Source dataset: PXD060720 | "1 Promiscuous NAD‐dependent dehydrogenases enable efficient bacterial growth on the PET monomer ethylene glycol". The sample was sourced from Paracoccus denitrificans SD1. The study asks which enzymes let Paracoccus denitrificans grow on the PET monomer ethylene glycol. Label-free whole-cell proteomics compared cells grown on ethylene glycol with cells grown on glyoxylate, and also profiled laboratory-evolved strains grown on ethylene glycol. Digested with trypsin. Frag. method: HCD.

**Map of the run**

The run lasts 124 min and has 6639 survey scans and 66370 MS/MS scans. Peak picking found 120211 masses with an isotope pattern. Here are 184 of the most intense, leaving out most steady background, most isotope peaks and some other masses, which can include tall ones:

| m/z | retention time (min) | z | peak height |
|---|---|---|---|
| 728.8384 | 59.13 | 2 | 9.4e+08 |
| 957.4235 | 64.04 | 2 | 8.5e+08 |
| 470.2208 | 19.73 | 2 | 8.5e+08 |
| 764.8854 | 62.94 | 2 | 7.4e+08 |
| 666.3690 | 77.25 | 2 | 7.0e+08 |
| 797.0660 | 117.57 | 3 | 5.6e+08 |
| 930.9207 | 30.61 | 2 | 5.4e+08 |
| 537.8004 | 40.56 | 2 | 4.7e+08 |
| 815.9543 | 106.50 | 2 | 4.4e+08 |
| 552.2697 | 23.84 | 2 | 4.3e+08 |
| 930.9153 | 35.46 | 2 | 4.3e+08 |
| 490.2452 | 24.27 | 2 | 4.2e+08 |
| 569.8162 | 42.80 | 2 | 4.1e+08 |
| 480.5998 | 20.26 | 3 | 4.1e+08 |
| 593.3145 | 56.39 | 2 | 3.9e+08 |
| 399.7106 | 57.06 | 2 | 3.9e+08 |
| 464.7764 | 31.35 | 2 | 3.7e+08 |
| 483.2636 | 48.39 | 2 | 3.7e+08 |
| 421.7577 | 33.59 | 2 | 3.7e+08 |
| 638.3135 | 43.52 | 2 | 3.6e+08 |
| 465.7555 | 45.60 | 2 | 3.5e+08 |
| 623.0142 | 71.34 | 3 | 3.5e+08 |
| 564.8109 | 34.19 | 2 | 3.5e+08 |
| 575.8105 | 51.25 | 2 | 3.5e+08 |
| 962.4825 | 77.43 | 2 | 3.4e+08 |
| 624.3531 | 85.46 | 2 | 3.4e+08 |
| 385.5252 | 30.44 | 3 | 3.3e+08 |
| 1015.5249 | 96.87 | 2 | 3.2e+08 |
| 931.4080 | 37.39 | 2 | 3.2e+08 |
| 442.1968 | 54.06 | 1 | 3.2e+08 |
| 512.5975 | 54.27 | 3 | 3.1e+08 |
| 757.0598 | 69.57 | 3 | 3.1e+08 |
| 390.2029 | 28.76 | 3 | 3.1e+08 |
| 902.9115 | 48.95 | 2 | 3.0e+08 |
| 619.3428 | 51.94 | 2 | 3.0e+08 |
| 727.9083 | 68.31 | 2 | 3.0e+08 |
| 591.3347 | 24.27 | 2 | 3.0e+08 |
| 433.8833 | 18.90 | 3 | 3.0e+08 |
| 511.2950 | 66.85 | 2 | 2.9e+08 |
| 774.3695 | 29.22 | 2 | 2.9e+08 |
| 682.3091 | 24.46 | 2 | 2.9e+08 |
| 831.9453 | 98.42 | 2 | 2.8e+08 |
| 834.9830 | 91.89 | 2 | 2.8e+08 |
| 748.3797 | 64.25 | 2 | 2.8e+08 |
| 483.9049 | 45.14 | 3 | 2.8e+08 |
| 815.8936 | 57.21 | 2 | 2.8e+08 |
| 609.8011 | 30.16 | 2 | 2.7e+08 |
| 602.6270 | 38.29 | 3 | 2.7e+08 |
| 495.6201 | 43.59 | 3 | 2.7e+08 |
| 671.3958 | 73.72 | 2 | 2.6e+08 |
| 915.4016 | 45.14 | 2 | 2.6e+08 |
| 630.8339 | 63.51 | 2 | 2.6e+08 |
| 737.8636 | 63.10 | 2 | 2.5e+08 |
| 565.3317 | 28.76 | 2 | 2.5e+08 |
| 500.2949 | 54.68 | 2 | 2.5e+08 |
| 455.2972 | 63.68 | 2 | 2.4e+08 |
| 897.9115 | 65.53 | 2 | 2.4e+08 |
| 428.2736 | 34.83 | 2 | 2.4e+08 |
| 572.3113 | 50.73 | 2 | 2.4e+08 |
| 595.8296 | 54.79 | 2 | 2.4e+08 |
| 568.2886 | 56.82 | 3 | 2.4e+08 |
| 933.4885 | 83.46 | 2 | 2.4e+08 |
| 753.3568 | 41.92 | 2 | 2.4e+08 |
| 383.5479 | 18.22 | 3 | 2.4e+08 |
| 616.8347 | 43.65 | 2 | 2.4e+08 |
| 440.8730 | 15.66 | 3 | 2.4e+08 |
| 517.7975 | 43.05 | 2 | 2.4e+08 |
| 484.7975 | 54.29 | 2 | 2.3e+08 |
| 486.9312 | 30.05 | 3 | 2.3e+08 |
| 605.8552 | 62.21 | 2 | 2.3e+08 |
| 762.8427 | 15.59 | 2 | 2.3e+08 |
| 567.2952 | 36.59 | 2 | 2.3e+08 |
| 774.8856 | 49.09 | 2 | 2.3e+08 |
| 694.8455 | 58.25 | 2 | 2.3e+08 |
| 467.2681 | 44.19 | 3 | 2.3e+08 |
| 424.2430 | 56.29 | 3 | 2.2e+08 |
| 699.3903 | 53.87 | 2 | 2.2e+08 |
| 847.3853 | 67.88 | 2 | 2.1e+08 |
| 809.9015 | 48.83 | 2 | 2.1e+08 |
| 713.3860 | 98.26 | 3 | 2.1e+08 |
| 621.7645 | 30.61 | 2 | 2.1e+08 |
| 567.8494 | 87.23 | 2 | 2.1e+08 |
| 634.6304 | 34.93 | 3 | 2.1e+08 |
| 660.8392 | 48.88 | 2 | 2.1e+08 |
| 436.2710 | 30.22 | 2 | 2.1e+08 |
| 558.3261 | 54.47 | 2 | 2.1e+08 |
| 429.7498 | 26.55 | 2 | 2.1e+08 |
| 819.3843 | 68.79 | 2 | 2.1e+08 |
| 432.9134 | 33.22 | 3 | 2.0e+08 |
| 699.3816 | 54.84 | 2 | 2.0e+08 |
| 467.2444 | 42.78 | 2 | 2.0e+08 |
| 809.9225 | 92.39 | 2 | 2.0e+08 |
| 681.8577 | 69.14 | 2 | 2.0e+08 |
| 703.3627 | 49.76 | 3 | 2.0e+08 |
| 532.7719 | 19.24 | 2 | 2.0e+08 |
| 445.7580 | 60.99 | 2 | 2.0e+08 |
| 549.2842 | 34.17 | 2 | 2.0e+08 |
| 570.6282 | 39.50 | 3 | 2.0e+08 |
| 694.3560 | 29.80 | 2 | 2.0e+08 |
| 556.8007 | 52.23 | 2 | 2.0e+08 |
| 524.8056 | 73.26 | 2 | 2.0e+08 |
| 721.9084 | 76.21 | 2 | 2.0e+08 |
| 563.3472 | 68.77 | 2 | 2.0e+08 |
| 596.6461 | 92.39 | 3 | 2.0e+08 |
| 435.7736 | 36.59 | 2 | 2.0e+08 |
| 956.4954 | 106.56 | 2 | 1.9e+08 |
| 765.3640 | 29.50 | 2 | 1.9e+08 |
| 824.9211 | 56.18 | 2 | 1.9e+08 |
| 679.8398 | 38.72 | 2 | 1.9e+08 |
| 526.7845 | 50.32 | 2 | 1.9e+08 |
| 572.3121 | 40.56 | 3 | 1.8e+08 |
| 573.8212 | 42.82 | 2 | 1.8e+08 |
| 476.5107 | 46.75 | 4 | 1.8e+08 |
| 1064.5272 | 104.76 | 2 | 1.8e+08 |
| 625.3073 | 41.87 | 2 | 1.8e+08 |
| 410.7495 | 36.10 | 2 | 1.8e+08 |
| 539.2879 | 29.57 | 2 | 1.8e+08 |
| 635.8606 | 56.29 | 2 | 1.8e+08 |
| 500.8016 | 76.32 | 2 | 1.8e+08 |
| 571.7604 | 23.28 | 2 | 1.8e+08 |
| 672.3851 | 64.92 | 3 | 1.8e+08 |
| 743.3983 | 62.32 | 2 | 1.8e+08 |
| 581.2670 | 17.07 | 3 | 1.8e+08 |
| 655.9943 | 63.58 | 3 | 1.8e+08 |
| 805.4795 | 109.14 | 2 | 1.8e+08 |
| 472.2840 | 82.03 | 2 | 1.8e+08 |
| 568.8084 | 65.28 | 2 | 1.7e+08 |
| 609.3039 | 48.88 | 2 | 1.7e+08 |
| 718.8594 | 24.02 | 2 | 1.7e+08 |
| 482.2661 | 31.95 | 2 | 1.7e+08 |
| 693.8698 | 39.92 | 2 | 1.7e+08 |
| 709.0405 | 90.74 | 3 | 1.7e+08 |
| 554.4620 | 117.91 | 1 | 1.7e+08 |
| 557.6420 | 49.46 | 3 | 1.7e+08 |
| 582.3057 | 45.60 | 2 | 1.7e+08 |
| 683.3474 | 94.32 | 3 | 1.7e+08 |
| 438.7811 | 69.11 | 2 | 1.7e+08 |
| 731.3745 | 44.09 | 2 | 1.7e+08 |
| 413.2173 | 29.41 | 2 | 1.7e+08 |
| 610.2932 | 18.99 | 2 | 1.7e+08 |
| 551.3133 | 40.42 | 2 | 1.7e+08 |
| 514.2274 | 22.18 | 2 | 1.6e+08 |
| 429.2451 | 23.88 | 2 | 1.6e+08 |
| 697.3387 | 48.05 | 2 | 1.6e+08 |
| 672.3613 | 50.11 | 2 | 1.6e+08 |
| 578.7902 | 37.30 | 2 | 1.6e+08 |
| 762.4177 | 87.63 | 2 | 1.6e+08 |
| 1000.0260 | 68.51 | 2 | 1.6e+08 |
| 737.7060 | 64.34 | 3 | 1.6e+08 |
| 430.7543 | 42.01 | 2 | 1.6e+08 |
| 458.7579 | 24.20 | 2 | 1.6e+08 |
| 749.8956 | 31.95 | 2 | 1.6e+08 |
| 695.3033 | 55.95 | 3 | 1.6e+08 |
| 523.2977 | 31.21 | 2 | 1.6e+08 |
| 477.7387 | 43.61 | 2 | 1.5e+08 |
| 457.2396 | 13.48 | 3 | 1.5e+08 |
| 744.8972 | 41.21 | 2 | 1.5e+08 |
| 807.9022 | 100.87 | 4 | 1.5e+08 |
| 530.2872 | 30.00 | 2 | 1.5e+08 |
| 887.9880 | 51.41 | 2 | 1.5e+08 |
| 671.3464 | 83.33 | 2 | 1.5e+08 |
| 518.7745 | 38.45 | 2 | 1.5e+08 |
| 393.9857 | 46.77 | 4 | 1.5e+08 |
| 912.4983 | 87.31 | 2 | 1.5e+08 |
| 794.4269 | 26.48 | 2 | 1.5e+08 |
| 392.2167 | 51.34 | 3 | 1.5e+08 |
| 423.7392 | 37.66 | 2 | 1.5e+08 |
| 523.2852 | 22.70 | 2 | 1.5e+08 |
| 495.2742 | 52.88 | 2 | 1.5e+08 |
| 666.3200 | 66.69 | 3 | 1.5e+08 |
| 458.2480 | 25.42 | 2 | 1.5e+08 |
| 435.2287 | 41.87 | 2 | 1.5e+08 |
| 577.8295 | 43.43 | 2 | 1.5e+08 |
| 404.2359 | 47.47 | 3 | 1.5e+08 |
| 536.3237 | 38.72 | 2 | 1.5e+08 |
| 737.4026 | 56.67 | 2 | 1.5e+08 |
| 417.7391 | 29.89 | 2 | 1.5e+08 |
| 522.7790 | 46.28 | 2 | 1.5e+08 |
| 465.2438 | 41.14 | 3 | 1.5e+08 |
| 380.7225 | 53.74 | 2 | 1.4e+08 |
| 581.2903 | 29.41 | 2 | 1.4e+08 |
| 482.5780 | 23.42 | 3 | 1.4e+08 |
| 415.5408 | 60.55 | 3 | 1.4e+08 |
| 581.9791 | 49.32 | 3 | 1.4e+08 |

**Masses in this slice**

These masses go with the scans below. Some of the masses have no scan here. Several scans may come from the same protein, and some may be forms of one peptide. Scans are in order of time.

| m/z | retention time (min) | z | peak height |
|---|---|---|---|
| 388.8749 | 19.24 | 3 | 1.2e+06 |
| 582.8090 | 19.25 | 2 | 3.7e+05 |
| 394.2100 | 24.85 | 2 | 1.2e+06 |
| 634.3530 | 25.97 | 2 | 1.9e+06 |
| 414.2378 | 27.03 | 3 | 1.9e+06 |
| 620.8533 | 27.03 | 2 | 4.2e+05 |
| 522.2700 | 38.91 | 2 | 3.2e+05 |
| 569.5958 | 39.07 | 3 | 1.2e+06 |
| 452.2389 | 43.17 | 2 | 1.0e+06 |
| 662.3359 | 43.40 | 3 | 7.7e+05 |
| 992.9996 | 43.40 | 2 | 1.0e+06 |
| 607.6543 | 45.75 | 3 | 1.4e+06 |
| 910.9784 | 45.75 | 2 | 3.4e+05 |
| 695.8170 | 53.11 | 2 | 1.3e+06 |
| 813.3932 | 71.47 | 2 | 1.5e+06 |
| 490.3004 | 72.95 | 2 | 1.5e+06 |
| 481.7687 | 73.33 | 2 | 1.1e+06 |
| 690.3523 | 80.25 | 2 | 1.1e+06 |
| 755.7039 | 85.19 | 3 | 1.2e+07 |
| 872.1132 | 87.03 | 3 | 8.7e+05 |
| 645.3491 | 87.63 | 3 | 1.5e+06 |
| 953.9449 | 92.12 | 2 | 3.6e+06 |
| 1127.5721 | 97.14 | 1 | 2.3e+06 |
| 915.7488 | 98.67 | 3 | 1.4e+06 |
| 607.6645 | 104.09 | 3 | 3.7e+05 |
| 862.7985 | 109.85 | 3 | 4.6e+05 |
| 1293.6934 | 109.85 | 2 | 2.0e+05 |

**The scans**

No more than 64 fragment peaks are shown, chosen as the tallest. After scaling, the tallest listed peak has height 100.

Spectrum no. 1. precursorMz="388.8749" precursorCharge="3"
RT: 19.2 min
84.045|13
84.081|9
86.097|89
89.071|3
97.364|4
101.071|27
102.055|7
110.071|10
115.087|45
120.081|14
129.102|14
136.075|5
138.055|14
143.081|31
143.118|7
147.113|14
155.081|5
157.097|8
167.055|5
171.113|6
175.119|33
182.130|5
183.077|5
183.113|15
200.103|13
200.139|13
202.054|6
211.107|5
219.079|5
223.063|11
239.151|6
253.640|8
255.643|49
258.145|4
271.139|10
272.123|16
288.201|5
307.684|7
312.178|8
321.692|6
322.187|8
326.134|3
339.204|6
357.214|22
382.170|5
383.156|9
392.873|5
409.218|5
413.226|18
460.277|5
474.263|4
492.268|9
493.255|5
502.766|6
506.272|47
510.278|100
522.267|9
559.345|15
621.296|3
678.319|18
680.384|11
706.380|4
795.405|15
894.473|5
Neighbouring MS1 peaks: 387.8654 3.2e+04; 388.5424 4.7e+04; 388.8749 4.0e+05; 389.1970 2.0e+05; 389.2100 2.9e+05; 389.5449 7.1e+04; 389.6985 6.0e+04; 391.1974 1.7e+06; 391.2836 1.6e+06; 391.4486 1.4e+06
Candidate: AAQVDGIPTHR
Conf.: high, 99%
Source protein: Carbohydrate ABC transporter membrane protein 1, CUT1 family (Pden_3405, A1B7I2)
Assignments: y4+ 510.278, imm(L/I) 86.097, y4++ 255.643, a2+ 115.087, y1+ 175.119, b2+ 143.081, imm(Q) 101.071, y3+ 413.226, int. VDG 272.123, y7+ 795.405, int. AQ 200.103, imm(Q-NH3) 84.045, y6+ 680.384, b3+ 271.139, imm(H) 110.071, y4-H2O+ 492.268, y2+ 312.178, int. GI-CO 143.118, y9-H2O++ 502.766, int. GI 171.113, y4-NH3+ 493.255, y8+ 894.473

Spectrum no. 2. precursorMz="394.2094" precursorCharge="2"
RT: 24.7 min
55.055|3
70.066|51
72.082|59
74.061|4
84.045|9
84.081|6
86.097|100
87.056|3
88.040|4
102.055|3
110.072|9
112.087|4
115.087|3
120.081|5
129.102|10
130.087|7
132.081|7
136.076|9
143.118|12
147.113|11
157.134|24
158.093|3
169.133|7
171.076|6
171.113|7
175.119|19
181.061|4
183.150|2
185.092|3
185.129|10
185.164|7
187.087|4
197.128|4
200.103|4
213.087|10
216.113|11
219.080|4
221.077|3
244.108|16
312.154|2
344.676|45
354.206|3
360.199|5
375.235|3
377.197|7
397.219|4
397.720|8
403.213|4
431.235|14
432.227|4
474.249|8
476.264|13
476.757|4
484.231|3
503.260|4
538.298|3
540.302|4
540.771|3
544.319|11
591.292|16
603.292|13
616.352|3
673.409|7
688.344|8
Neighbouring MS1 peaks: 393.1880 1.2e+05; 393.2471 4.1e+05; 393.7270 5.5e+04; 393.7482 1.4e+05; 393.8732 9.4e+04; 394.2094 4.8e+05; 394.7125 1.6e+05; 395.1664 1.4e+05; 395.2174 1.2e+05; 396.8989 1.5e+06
Candidate: VPDVMAR
Conf.: high, 99%
Source protein: L-seryl-tRNA(Sec) selenium transferase (selA, A1AYS1)
Assignments: imm(V) 72.082, imm(P) 70.066, y6++ 344.676, y1+ 175.119, y5+ 591.292, y4+ 476.264, y6+ 688.344, a2+ 169.133, y3+ 377.197, imm(R-NH3) 112.087, imm(D) 88.040, b2+ 197.128, y1-NH3+ 158.093, b3+ 312.154

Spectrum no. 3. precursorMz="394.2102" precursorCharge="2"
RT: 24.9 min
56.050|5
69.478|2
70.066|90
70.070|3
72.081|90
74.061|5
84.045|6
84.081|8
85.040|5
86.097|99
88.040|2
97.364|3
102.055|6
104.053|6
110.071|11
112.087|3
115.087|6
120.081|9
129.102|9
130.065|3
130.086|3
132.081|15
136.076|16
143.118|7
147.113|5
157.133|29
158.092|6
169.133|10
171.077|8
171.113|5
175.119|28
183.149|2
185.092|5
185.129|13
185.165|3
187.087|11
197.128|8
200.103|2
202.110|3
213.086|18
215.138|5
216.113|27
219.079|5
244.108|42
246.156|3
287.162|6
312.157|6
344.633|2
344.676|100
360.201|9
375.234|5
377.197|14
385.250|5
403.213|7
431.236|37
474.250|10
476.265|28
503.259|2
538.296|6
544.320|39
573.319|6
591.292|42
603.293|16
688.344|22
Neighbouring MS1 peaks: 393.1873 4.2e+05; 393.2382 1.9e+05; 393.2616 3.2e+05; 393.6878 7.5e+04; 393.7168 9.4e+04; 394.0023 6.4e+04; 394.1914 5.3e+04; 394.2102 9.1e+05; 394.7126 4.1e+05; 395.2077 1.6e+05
The same precursor as scan 2 and at about the same time. Recurring here: scan 2's b2+, b3+, y1+, y3+, y4+, y5+, y6+ and y6++.
Candidate: VPDVMAR
Conf.: high, 99%
Source protein: L-seryl-tRNA(Sec) selenium transferase (selA, A1AYS1)
Assignments: y6++ 344.676, imm(V) 72.081, imm(P) 70.066, y5+ 591.292, y4+ 476.265, y1+ 175.119, y6+ 688.344, int. PD 213.086, y3+ 377.197, a2+ 169.133, b2+ 197.128, imm(M) 104.053, y1-NH3+ 158.092, b3+ 312.157, int. PD-CO 185.092, y2+ 246.156, imm(R-NH3) 112.087, imm(D) 88.040

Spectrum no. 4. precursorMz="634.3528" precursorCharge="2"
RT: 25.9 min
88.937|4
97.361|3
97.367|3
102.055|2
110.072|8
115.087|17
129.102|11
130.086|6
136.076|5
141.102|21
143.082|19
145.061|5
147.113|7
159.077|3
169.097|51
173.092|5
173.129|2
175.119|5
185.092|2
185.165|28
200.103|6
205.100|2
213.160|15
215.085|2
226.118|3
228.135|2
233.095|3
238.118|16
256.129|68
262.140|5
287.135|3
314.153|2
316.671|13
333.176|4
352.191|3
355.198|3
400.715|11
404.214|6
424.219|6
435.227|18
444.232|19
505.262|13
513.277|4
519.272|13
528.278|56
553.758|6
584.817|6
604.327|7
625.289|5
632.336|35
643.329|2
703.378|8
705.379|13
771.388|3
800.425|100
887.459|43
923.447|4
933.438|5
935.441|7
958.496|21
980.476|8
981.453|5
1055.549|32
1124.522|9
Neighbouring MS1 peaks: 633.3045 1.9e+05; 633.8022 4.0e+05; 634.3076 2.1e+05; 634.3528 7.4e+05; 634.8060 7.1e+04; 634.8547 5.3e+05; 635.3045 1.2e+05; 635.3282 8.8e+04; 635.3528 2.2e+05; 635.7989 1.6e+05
Candidate: VLPASPAPSATTR
Conf.: high, 99%
Source protein: HlyC/CorC family transporter (Pden_3114, A1B6Q1)
Assignments: y8+ 800.425, int. PAS 256.129, y11++ 528.278, int. PA 169.097, y9+ 887.459, y6+ 632.336, y11+ 1055.549, a2+ 185.165, y10+ 958.496, int. PA-CO 141.102, y9++ 444.232, y9-H2O++ 435.227, int. PAS-H2O 238.118, b2+ 213.160, y11-H2O++ 519.272, y6++ 316.671, y8++ 400.715, y7+ 703.378, y12++ 584.817, int. PASPA 424.219, y1+ 175.119, int. AT 173.092, y7++ 352.191, int. AS 159.077, int. SP 185.092

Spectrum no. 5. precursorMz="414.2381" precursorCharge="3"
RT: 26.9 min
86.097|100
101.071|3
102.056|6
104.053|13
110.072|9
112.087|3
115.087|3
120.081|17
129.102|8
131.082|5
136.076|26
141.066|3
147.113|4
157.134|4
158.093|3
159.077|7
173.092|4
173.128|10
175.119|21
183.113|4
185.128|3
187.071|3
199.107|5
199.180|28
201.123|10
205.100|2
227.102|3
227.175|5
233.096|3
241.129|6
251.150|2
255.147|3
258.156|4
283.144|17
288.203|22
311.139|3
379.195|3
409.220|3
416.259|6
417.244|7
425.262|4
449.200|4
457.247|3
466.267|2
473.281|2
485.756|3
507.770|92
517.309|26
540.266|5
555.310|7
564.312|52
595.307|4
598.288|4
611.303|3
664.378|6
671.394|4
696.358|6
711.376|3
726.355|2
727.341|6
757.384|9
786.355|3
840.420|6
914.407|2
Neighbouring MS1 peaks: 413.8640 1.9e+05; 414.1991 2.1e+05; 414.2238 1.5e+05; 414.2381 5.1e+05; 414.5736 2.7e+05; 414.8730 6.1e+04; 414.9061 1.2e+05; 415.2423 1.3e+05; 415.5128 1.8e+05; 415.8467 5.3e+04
Candidate: LLTRPQDEIR
Conf.: high, 99%
Source protein: L-seryl-tRNA(Sec) selenium transferase (selA, A1AYS1)
Assignments: imm(L/I) 86.097, y8++ 507.770, y9++ 564.312, a2+ 199.180, y2+ 288.203, y1+ 175.119, y6+ 757.384, y3+ 417.244, y9-H2O++ 555.310, imm(E) 102.056, b2+ 227.175, int. TR 258.156, imm(Q) 101.071, y7++ 457.247, y6++ 379.195, imm(R-NH3) 112.087, y1-NH3+ 158.093

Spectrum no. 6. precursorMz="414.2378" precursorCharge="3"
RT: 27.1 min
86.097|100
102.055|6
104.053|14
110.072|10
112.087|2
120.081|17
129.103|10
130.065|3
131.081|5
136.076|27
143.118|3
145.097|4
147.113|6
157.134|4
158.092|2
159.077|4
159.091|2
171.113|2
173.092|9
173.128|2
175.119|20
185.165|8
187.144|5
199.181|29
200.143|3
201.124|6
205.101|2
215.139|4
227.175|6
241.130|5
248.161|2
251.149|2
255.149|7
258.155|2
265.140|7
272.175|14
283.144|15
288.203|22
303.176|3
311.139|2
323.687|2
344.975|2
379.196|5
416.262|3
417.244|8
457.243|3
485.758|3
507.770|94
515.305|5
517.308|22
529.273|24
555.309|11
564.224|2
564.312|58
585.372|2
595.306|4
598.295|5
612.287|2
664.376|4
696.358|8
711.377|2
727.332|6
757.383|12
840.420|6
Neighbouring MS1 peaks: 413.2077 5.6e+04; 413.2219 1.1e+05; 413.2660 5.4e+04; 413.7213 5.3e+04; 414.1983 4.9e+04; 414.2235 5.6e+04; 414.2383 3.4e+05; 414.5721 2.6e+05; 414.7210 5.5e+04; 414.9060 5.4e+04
The same precursor as scan 5 and at about the same time. Recurring here: scan 5's y1+, y2+, y3+, y6+, y6++, y7++, y8++ and y9++.
Candidate: LLTRPQDEIR
Conf.: high, 99%
Source protein: L-seryl-tRNA(Sec) selenium transferase (selA, A1AYS1)
Assignments: imm(L/I) 86.097, y8++ 507.770, y9++ 564.312, a2+ 199.181, y2+ 288.203, y1+ 175.119, y6+ 757.383, y9-H2O++ 555.309, y3+ 417.244, imm(E) 102.055, b2+ 227.175, y6++ 379.196, int. LT-CO 187.144, int. LT 215.139, y7++ 457.243, y1-NH3+ 158.092, imm(R-NH3) 112.087, int. TR 258.155

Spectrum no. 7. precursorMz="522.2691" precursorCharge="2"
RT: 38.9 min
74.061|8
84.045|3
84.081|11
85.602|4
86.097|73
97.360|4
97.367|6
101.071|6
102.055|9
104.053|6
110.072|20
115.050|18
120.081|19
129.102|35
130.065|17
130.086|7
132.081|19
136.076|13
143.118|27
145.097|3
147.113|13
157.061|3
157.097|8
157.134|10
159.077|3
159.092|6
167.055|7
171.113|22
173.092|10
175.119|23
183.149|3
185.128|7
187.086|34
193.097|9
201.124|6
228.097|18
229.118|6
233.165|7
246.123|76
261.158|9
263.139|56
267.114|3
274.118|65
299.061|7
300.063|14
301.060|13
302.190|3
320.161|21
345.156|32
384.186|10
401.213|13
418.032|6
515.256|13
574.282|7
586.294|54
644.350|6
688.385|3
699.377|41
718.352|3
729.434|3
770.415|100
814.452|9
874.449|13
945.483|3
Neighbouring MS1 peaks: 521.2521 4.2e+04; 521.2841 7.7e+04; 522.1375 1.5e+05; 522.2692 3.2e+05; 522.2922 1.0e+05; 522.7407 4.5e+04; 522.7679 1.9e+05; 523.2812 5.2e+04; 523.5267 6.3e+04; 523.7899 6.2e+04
Candidate: SWAIANPER
Conf.: high, 99%
Source protein: HlyC/CorC family transporter (Pden_3114, A1B6Q1)
Assignments: y7+ 770.415, a2+ 246.123, imm(L/I) 86.097, b2+ 274.118, y5+ 586.294, y6+ 699.377, b3+ 345.156, y1+ 175.119, y3+ 401.213, y4+ 515.256, int. AI-CO 157.134, y3-NH3+ 384.186, imm(E) 102.055, int. AI 185.128, imm(W) 159.092, imm(E-H2O) 84.045

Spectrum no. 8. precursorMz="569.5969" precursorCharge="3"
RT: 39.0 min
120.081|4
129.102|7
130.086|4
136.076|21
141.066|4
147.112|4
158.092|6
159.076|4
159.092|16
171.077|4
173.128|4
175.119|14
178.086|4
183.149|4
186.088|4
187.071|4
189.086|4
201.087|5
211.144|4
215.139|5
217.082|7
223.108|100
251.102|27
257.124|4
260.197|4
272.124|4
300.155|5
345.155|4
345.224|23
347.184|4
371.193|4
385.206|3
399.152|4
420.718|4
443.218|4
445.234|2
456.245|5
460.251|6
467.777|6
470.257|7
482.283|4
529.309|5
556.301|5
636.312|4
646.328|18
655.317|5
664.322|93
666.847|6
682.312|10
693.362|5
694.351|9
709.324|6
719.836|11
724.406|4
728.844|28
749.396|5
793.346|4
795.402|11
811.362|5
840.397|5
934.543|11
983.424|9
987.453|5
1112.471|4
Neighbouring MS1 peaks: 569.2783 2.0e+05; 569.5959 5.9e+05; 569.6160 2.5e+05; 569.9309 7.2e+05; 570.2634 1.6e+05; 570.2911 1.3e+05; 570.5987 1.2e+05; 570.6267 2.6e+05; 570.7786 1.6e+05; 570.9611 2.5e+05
Candidate: unassigned

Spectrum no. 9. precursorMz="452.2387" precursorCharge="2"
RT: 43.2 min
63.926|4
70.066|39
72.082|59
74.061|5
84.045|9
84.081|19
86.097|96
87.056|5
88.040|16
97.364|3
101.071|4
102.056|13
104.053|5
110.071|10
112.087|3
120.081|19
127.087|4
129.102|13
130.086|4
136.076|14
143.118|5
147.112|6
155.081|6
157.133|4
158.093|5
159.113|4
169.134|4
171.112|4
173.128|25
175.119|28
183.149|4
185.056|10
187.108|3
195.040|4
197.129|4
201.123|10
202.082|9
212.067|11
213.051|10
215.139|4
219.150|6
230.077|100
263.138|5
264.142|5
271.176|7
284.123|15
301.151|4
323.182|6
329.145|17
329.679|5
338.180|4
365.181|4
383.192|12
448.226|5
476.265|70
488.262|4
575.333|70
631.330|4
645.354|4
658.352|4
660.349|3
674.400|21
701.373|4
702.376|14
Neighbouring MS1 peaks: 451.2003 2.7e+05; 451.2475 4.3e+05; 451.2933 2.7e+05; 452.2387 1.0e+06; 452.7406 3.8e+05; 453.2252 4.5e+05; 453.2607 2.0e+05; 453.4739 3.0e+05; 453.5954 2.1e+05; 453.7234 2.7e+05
Candidate: DNVVGMLR
Conf.: high, 99%
Source protein: L-seryl-tRNA(Sec) selenium transferase (selA, A1AYS1)
Assignments: b2+ 230.077, imm(L/I) 86.097, y5+ 575.333, y4+ 476.265, imm(V) 72.082, y1+ 175.119, y6+ 674.400, b3+ 329.145, a1+ 88.040, b2-H2O+ 212.067, b2-NH3+ 213.051, a2+ 202.082, y2-NH3+ 271.176, y1-NH3+ 158.093, imm(N) 87.056, imm(M) 104.053, a3+ 301.151, imm(R-NH3) 112.087

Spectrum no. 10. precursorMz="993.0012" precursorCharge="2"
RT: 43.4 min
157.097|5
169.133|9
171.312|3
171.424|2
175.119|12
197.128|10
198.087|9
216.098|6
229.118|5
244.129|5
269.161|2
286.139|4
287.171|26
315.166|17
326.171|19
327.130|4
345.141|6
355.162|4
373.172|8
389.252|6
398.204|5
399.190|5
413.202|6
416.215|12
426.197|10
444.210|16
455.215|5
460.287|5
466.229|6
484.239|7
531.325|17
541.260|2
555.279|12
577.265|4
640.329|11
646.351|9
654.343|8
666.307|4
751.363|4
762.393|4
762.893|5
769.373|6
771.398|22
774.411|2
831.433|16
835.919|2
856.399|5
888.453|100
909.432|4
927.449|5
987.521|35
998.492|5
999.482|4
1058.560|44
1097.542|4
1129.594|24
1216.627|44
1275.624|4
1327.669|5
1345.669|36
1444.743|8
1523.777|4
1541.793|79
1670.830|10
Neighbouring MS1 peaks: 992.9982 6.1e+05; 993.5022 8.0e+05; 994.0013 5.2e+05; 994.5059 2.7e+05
Candidate: ASGVEPVESAAVGGQDAATIR
Conf.: high, 99%
Source protein: HlyC/CorC family transporter (Pden_3114, A1B6Q1)
Assignments: y9+ 888.453, y16+ 1541.793, y11+ 1058.560, y13+ 1216.627, y14+ 1345.669, y10+ 987.521, a4+ 287.171, y12+ 1129.594, y16++ 771.398, int. VEP 326.171, y5+ 531.325, b4+ 315.166, b5+ 444.210, y8+ 831.433, int. PVESAA 555.279, a5+ 416.215, y1+ 175.119, b7+ 640.329, y17+ 1670.830, int. PV 197.128, b5-H2O+ 426.197, y6+ 646.351, int. PV-CO 169.133, b3-H2O+ 198.087, y15+ 1444.743, int. SGVE 373.172, int. PVESA 484.239, int. PVES 413.202, b8+ 769.373, b3+ 216.098, y3+ 389.252, int. SGV 244.129, b9+ 856.399, int. VE 229.118, b10+ 927.449, int. GV 157.097, y14-H2O+ 1327.669, y4+ 460.287, y16-NH3++ 762.893, int. EPVE 455.215, b10-H2O+ 909.432, int. GVE 286.139, y16-H2O+ 1523.777, b12+ 1097.542, y16-H2O++ 762.393, b8-H2O+ 751.363, y17++ 835.919, b6+ 541.260, y7+ 774.411

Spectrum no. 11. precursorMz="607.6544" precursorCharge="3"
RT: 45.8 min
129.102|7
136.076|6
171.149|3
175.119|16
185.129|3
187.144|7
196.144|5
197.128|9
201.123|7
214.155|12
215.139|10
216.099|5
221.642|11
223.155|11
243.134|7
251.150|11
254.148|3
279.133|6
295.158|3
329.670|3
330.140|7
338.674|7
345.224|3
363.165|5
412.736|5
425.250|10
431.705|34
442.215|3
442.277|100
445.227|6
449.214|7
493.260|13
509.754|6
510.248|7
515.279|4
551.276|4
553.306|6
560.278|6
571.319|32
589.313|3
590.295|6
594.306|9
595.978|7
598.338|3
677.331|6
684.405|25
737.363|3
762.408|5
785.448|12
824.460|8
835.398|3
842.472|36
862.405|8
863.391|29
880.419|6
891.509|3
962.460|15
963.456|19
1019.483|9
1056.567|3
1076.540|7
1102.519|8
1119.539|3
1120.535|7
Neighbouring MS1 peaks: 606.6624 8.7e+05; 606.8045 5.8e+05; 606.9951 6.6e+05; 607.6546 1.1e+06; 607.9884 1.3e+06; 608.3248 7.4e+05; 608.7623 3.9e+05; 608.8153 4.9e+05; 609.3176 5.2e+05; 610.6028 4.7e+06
Candidate: QLVEHSADVGTLEPGLR
Conf.: high, 99%
Source protein: HlyC/CorC family transporter (Pden_3114, A1B6Q1)
Assignments: y4+ 442.277, y8+ 842.472, b8-H2O++ 431.705, y5+ 571.319, b8-NH3+ 863.391, y6+ 684.405, y1+ 175.119, b9-NH3+ 962.460, a2+ 214.155, y7+ 785.448, y4++ 221.642, y4-NH3+ 425.250, int. TL 215.139, b10-NH3+ 1019.483, int. TL-H2O 197.128, y8-H2O+ 824.460, b8-H2O+ 862.405, int. TL-CO 187.144, b11-NH3+ 1120.535, b6-H2O++ 338.674, b10-NH3++ 510.248, int. LE 243.134, b8+ 880.419, b5-NH3+ 590.295, b11-H2O++ 560.278, b10-H2O++ 509.754, b6-NH3+ 677.331, y5-H2O+ 553.306, y8-H2O++ 412.736, b5-H2O++ 295.158, b11-H2O+ 1119.539, b5-H2O+ 589.313, y3+ 345.224, y10+ 1056.567

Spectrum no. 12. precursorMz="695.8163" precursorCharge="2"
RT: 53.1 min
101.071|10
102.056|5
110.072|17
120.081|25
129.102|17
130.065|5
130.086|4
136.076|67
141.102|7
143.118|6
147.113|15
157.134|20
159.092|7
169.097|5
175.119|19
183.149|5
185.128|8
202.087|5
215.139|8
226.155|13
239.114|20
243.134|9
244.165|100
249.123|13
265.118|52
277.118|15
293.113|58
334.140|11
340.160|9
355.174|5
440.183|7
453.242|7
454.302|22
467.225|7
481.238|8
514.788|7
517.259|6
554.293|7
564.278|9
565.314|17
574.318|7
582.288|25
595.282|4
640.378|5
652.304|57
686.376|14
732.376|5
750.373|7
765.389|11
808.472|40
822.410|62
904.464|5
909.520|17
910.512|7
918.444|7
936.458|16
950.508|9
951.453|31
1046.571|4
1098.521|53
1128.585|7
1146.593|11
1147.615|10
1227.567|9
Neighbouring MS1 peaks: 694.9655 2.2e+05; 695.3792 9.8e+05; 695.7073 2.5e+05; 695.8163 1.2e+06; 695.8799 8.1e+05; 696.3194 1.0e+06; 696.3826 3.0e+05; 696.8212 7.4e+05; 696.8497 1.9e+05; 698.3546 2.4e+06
Candidate: YEFEGIGQYER
Conf.: high, 99%
Source protein: Carbohydrate ABC transporter membrane protein 1, CUT1 family (Pden_3405, A1B7I2)
Assignments: imm(Y) 136.076, y7+ 822.410, b2+ 293.113, y5+ 652.304, y9+ 1098.521, a2+ 265.118, y8+ 951.453, imm(F) 120.081, y1+ 175.119, int. EF 277.118, int. EF-CO 249.123, y6+ 765.389, int. FEG 334.140, imm(Q) 101.071, y10+ 1227.567, y3+ 467.225, b3+ 440.183, imm(E) 102.056, y4+ 595.282
Probably mixed in: LETHTPAWPLPK (2+), giving y1+ 147.113, b2+ 243.134, y2+ 244.165, y4+ 454.302, b4+ 481.238, b5+ 582.288, y5+ 640.378, b7+ 750.373, y7+ 808.472, y8+ 909.520, b8+ 936.458, y9+ 1046.571, b10+ 1146.593

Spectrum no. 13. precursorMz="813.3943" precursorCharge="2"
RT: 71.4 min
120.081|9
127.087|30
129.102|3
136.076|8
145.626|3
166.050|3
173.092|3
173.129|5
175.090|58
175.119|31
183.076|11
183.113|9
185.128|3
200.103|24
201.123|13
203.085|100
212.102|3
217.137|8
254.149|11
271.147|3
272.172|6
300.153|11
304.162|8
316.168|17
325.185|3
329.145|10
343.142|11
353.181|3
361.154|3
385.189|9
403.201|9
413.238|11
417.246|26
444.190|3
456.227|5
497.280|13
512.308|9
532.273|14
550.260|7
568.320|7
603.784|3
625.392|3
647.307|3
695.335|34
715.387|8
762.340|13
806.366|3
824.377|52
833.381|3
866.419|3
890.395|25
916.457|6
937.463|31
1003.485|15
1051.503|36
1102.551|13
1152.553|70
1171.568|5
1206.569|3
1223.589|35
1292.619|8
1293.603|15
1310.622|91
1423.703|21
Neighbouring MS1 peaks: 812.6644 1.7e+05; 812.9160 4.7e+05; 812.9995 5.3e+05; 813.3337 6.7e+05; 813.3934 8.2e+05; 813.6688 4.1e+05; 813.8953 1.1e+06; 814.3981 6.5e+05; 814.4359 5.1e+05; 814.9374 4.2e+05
Candidate: AMISATNLEYDLER
Conf.: high, 99%
Source protein: L-seryl-tRNA(Sec) selenium transferase (selA, A1AYS1)
Assignments: b2+ 203.085, y11+ 1310.622, y9+ 1152.553, a2+ 175.090, y6+ 824.377, y8+ 1051.503, y10+ 1223.589, y5+ 695.335, y1+ 175.119, y7+ 937.463, y3+ 417.246, y12+ 1423.703, b3+ 316.168, y11-NH3+ 1293.603, y4+ 532.273, int. IS 201.123, b4+ 403.201, int. IS-H2O 183.113, b4-H2O+ 385.189, y11-H2O+ 1292.619, y2+ 304.162, imm(Y) 136.076, b5-H2O+ 456.227, int. IS-CO 173.129, y6-H2O+ 806.366, y11-NH3++ 647.307, y10-NH3+ 1206.569, int. AT 173.092, y10-NH3++ 603.784

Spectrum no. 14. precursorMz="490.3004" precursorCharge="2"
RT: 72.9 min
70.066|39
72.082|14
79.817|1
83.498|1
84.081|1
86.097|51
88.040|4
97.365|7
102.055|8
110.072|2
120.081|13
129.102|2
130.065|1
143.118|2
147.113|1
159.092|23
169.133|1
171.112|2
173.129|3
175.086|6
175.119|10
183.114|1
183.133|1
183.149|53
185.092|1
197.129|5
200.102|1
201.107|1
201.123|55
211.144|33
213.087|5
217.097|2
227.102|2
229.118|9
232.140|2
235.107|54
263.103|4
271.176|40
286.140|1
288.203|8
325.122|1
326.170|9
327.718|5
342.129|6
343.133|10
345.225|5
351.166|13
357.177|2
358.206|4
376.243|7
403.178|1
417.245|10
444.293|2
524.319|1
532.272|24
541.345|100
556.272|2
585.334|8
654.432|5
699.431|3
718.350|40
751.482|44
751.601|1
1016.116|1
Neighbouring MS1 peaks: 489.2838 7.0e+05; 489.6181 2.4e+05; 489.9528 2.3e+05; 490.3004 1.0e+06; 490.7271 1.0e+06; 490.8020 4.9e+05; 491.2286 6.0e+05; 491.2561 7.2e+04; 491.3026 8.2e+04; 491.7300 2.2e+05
Candidate: DLPLPVIGR
Conf.: high, 99%
Source protein: L-seryl-tRNA(Sec) selenium transferase (selA, A1AYS1)
Assignments: y5+ 541.345, a2+ 201.123, int. LP-CO 183.149, imm(L/I) 86.097, y7+ 751.482, y5++ 271.176, imm(P) 70.066, int. LP 211.144, imm(V) 72.082, y1+ 175.119, b2+ 229.118, b3+ 326.170, y7++ 376.243, y6+ 654.432, y3+ 345.225, y6++ 327.718, int. PV 197.129, a1+ 88.040, y4+ 444.293, y2+ 232.140, int. IG-CO 143.118, int. IG 171.112, int. PV-CO 169.133, y5-NH3+ 524.319

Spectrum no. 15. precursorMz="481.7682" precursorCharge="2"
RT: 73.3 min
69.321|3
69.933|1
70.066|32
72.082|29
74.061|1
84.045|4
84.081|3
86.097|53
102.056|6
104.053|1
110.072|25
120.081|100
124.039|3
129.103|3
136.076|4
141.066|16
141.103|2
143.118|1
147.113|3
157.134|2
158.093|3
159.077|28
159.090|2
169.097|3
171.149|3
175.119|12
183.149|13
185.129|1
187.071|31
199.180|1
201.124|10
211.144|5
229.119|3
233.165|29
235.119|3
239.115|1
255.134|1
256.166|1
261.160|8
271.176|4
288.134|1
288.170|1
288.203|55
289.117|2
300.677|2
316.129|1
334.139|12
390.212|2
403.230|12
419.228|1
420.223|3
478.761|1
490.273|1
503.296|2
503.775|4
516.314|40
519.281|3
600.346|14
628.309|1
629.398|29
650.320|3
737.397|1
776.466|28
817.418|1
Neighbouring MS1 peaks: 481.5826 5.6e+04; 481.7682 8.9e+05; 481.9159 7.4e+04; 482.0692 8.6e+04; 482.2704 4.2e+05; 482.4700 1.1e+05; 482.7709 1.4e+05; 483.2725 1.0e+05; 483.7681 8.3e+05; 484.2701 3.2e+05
Candidate: GEFLLDLR
Conf.: high, 99%
Source protein: L-seryl-tRNA(Sec) selenium transferase (selA, A1AYS1)
Assignments: imm(F) 120.081, y2+ 288.203, imm(L/I) 86.097, y4+ 516.314, b2+ 187.071, y5+ 629.398, int. FL-CO 233.165, a2+ 159.077, y6+ 776.466, b3+ 334.139, y1+ 175.119, y3+ 403.230, int. LD-CO 201.124, int. FL 261.160, imm(E) 102.056, imm(E-H2O) 84.045, y2-NH3+ 271.176, y1-NH3+ 158.093, int. LD 229.119, b3-H2O+ 316.129

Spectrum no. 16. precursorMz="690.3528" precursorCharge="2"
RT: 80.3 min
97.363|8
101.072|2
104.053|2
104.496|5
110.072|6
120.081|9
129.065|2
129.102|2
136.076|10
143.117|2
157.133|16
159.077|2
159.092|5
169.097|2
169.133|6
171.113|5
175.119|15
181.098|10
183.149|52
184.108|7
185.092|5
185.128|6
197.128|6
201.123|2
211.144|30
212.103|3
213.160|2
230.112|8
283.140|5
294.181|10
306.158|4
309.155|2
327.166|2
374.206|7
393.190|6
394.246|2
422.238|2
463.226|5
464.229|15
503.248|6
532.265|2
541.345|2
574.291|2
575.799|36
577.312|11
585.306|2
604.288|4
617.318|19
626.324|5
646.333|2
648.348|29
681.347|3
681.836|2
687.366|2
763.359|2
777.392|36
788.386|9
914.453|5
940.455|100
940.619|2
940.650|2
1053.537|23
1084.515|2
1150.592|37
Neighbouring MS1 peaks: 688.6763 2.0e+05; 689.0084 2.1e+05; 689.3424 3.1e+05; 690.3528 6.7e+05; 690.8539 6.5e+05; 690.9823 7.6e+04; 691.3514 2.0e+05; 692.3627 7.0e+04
Candidate: AGTPIYEALASMR
Conf.: high, 99%
Source protein: HlyC/CorC family transporter (Pden_3114, A1B6Q1)
Assignments: y8+ 940.455, int. PI-CO 183.149, y10+ 1150.592, y7+ 777.392, y10++ 575.799, int. PI 211.144, y6+ 648.348, y9+ 1053.537, y11-H2O++ 617.318, int. AL-CO 157.133, y4+ 464.229, y1+ 175.119, y5+ 577.312, imm(Y) 136.076, b3+ 230.112, int. PIY 374.206, int. AL 185.128, int. PIYE 503.248, y3+ 393.190, y11++ 626.324, y2+ 306.158, parent-H2O++ 681.347, b3-H2O+ 212.103, imm(M) 104.053, b4-H2O+ 309.155, int. GT 159.077, b5-H2O+ 422.238, b4+ 327.166, int. PIYEAL 687.366, parent-NH3++ 681.836, b2+ 129.065, a2+ 101.072, b6-H2O+ 585.306

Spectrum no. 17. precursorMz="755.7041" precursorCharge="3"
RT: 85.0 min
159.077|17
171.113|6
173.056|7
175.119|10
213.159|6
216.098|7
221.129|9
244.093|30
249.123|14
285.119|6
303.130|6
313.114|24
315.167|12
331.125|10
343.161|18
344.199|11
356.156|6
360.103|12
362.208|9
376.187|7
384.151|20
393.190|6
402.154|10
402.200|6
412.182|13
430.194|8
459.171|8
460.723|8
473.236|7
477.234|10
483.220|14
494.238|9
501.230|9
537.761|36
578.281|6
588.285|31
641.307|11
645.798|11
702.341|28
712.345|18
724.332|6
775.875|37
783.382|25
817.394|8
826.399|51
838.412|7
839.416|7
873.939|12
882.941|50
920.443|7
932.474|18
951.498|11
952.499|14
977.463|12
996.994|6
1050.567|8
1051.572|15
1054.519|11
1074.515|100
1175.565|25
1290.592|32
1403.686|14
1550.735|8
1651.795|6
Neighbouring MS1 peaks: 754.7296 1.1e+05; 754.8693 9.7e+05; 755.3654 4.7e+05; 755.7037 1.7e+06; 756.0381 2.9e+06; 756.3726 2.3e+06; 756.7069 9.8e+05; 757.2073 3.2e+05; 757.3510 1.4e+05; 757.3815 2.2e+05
Candidate: not identified

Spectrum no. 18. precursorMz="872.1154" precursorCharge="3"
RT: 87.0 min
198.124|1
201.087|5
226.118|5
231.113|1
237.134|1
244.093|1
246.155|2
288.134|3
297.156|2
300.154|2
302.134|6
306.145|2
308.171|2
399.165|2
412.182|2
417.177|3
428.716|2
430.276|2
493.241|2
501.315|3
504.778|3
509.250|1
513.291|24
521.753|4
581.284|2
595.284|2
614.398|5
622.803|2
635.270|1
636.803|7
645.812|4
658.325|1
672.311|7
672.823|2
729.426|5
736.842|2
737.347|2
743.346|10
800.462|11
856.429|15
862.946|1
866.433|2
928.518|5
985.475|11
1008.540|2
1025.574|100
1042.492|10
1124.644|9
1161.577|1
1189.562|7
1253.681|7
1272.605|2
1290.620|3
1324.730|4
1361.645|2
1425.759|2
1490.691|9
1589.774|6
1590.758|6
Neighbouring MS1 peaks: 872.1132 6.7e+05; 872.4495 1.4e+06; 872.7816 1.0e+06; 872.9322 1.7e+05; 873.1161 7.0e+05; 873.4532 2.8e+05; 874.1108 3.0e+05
Candidate: VHASNYAIEGFTAEVPQADLAALAR
Conf.: high, 99%
Source protein: L-seryl-tRNA(Sec) selenium transferase (selA, A1AYS1)
Assignments: y10+ 1025.574, y10++ 513.291, b8+ 856.429, y8+ 800.462, b9+ 985.475, b10+ 1042.492, b7+ 743.346, y11+ 1124.644, b14+ 1490.691, b12-H2O++ 636.803, y12+ 1253.681, b11+ 1189.562, b6+ 672.311, int. TAE 302.134, b15+ 1589.774, int. PQ 226.118, y9+ 928.518, y7+ 729.426, y6+ 614.398, int. AE 201.087, b12++ 645.812, y13+ 1324.730, b10++ 521.753, y5+ 501.315, int. GFT-H2O 288.134, b12+ 1290.620, y10-NH3++ 504.778, b14-NH3++ 737.347, parent-NH3+++ 866.433, y14+ 1425.759, int. PQAD 412.182, b14-H2O++ 736.842, int. PQA 297.156, b9++ 493.241, y10-NH3+ 1008.540, b13-NH3++ 672.823, b12-H2O+ 1272.605, y4+ 430.276, b3+ 308.171, int. IEG 300.154, int. GFT 306.145, b13+ 1361.645, y2+ 246.155, b11++ 595.284, b8++ 428.716, int. PQ-CO 198.124, b2+ 237.134, b5+ 509.250

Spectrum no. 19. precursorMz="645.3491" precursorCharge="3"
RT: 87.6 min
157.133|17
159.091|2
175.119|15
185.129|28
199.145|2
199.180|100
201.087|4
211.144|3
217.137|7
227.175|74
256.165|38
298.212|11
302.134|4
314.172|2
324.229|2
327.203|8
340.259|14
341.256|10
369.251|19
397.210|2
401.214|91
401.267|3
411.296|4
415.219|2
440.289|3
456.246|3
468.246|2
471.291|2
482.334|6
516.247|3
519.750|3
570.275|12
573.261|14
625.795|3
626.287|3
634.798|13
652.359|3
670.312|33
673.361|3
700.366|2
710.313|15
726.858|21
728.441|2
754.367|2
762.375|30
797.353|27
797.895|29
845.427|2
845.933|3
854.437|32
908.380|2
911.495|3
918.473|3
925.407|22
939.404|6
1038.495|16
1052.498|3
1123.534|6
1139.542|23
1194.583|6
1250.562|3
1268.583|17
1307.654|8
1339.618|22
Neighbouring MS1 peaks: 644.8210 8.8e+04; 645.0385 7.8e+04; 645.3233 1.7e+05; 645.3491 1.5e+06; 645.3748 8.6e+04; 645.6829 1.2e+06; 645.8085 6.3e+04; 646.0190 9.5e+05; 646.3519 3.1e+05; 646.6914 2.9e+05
Candidate: IILAALAETLQSHGDPER
Conf.: high, 99%
Source protein: L-seryl-tRNA(Sec) selenium transferase (selA, A1AYS1)
Assignments: a2+ 199.180, y3+ 401.214, b2+ 227.175, int. LAA 256.165, y12++ 670.312, y16++ 854.437, y14++ 762.375, y15++ 797.895, int. LA 185.129, y7+ 797.353, y10+ 1139.542, y12+ 1339.618, y8+ 925.407, y13++ 726.858, int. ILAA 369.251, int. LA-CO 157.133, y11+ 1268.583, y9+ 1038.495, y1+ 175.119, b3+ 340.259, y5+ 573.261, y11++ 634.798, y10++ 570.275, int. ILA 298.212, int. AALA 327.203, b5+ 482.334, b4+ 411.296, int. AE 201.087, int. AET 302.134, y9++ 519.750, y16-H2O++ iso1 845.933, y11-H2O++ 625.795, y11-NH3++ 626.287, y16-H2O++ 845.427, int. LAET 415.219, y8-NH3+ 908.380, int. LAE 314.172

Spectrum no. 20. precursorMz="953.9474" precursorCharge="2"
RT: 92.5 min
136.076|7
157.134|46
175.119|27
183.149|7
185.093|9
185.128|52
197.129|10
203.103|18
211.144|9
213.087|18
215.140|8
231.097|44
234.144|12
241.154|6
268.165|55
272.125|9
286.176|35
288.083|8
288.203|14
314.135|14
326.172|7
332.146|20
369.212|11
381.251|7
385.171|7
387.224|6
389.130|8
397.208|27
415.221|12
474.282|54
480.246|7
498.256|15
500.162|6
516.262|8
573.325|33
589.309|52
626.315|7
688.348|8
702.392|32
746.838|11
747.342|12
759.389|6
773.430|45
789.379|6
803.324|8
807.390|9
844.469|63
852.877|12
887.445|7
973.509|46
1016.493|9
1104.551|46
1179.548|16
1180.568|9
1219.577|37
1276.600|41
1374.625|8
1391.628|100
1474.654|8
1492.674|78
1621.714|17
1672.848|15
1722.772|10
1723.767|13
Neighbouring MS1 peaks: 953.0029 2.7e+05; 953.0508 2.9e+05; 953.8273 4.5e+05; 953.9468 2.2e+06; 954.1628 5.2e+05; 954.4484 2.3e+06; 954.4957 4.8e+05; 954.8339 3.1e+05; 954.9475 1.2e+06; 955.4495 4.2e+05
Candidate: not identified

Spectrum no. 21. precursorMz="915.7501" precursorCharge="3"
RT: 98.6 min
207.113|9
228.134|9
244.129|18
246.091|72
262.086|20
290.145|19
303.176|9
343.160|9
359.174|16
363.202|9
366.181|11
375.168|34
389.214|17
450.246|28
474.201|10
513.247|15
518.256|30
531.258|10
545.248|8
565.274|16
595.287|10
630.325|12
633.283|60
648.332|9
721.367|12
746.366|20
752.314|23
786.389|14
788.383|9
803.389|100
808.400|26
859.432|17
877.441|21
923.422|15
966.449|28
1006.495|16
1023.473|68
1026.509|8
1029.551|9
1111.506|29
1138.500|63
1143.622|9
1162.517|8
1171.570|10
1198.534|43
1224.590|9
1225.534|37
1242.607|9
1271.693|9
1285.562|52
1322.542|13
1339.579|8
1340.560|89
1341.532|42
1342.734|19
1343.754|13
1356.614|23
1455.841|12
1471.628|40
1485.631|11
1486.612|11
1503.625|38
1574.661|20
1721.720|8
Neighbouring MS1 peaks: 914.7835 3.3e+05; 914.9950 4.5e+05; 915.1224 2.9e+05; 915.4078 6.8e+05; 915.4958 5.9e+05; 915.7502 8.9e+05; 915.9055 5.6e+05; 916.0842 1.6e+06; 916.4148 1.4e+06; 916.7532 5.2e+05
Candidate: no peptide assigned

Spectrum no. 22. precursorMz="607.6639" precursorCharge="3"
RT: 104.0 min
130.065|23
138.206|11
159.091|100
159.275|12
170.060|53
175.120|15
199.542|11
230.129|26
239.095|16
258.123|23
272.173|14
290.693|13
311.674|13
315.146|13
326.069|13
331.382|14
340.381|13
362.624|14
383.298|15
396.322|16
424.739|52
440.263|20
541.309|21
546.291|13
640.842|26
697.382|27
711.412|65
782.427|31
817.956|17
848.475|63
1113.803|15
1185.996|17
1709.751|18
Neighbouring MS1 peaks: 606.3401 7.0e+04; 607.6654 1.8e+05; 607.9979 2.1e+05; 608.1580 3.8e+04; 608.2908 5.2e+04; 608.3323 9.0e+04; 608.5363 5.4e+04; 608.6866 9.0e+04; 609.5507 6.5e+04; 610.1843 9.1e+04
Candidate: WAGLIGDFLHGITPAPR
Conf.: high, 99%
Source protein: NAD-dependent epimerase/dehydratase (Pden_2809, A1B5U9)
Assignments: imm(W) 159.091, y7+ 711.412, y8+ 848.475, y8++ 424.739, y15++ 782.427, y13++ 697.382, a2+ 230.129, b12++ 640.842, b2+ 258.123, b5+ 541.309, y4+ 440.263, y16++ 817.956, y1+ 175.120, y2+ 272.173, b3+ 315.146

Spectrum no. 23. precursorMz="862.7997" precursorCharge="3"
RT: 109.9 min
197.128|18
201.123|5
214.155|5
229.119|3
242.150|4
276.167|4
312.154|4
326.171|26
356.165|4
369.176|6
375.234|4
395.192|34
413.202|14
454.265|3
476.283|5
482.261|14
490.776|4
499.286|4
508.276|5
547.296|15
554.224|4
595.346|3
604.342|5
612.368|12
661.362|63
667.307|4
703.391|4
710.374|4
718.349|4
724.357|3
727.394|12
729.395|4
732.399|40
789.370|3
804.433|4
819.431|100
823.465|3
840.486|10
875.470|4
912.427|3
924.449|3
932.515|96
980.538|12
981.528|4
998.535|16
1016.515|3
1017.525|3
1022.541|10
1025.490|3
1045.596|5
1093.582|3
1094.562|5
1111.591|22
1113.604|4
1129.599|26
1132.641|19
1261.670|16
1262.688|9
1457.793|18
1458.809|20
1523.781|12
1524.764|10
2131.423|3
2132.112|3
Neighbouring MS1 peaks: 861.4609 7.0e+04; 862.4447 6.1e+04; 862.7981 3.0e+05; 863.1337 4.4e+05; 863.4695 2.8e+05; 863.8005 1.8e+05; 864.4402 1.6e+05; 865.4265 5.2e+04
Candidate: QLSGLIDLGTMPVESIISAGQTVTR
Conf.: high, 99%
Source protein: HlyC/CorC family transporter (Pden_3114, A1B6Q1)
Assignments: y8+ 819.431, y9+ 932.515, y6+ 661.362, y7+ 732.399, int. PVE 326.171, b11+ 1129.599, b11-H2O+ 1111.591, y14+ iso1 1458.809, y11+ 1132.641, y14+ 1457.793, int. PV 197.128, b10+ 998.535, y12+ 1261.670, int. PVES 413.202, b5-NH3+ 482.261, b15-H2O+ 1523.781, b6+ 612.368, b7+ 727.394, b10-H2O+ 980.538, b8+ 840.486, b15-NH3+ 1524.764, b4-NH3+ 369.176, int. LS 201.123, a2+ 214.155, y10+ 1045.596, y5+ 604.342, y4+ 476.283, b10-NH3+ 981.528, b7-NH3+ 710.374, y2+ 276.167, y14++ 729.395, b2+ 242.150, b3-NH3+ 312.154, b5+ 499.286, y3+ 375.234, b6-NH3+ 595.346, b8-NH3+ 823.465, int. ID 229.119
Probably mixed in: QMIESIFATGVPFAGR (2+), giving y5+ 547.296, y7+ 703.391, y8+ 804.433, y9+ 875.470, y10+ 1022.541

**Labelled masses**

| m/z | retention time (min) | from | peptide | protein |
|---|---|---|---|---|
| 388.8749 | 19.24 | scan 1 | AAQVDGIPTHR | Carbohydrate ABC transporter membrane protein 1, CUT1 family (A1B7I2) |
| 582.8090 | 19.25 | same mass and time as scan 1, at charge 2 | AAQVDGIPTHR | Carbohydrate ABC transporter membrane protein 1, CUT1 family (A1B7I2) |
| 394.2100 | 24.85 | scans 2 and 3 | VPDVMAR | selA |
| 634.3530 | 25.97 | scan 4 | VLPASPAPSATTR | HlyC/CorC family transporter (A1B6Q1) |
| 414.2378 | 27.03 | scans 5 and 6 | LLTRPQDEIR | selA |
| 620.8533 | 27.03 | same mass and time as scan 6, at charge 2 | LLTRPQDEIR | selA |
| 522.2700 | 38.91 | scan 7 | SWAIANPER | HlyC/CorC family transporter (A1B6Q1) |
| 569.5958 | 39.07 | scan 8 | not assigned | - |
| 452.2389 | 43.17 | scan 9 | DNVVGMLR | selA |
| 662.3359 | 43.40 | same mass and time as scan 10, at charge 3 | ASGVEPVESAAVGGQDAATIR | HlyC/CorC family transporter (A1B6Q1) |
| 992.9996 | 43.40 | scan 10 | ASGVEPVESAAVGGQDAATIR | HlyC/CorC family transporter (A1B6Q1) |
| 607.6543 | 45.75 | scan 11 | QLVEHSADVGTLEPGLR | HlyC/CorC family transporter (A1B6Q1) |
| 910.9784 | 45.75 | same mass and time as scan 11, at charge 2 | QLVEHSADVGTLEPGLR | HlyC/CorC family transporter (A1B6Q1) |
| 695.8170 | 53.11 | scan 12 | YEFEGIGQYER | Carbohydrate ABC transporter membrane protein 1, CUT1 family (A1B7I2) |
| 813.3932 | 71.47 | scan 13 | AMISATNLEYDLER | selA |
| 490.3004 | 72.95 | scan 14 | DLPLPVIGR | selA |
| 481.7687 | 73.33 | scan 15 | GEFLLDLR | selA |
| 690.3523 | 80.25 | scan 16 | AGTPIYEALASMR | HlyC/CorC family transporter (A1B6Q1) |
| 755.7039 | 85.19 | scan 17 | not assigned | - |
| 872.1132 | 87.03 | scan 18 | VHASNYAIEGFTAEVPQADLAALAR | selA |
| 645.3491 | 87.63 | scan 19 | IILAALAETLQSHGDPER | selA |
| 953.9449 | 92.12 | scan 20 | not assigned | - |
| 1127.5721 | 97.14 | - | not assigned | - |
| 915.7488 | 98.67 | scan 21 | not assigned | - |
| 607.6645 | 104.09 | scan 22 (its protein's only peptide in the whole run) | WAGLIGDFLHGITPAPR | NAD-dependent epimerase/dehydratase (A1B5U9) (rests on one peptide) |
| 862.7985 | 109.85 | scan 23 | QLSGLIDLGTMPVESIISAGQTVTR | HlyC/CorC family transporter (A1B6Q1) |
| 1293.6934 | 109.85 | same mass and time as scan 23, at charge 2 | QLSGLIDLGTMPVESIISAGQTVTR | HlyC/CorC family transporter (A1B6Q1) |

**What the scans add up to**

- Scans 1 and 12: 2 peptides of Carbohydrate ABC transporter membrane protein 1, CUT1 family (Pden_3405, A1B7I2). These scans cover residues 45-55 and 187-197 of its 290 residues.
- Scans 2, 3, 5, 6, 9, 13, 14, 15, 18 and 19: 8 peptides of L-seryl-tRNA(Sec) selenium transferase (selA, A1AYS1). These scans cover residues 29-36, 109-122, 184-190, 223-247, 327-344, 354-363, 426-434 and 438-445 of its 466 residues.
- Scans 4, 7, 10, 11, 16 and 23: 6 peptides of HlyC/CorC family transporter (Pden_3114, A1B6Q1). These scans cover residues 127-135, 168-205, 207-231, 290-302 and 330-342 of its 345 residues.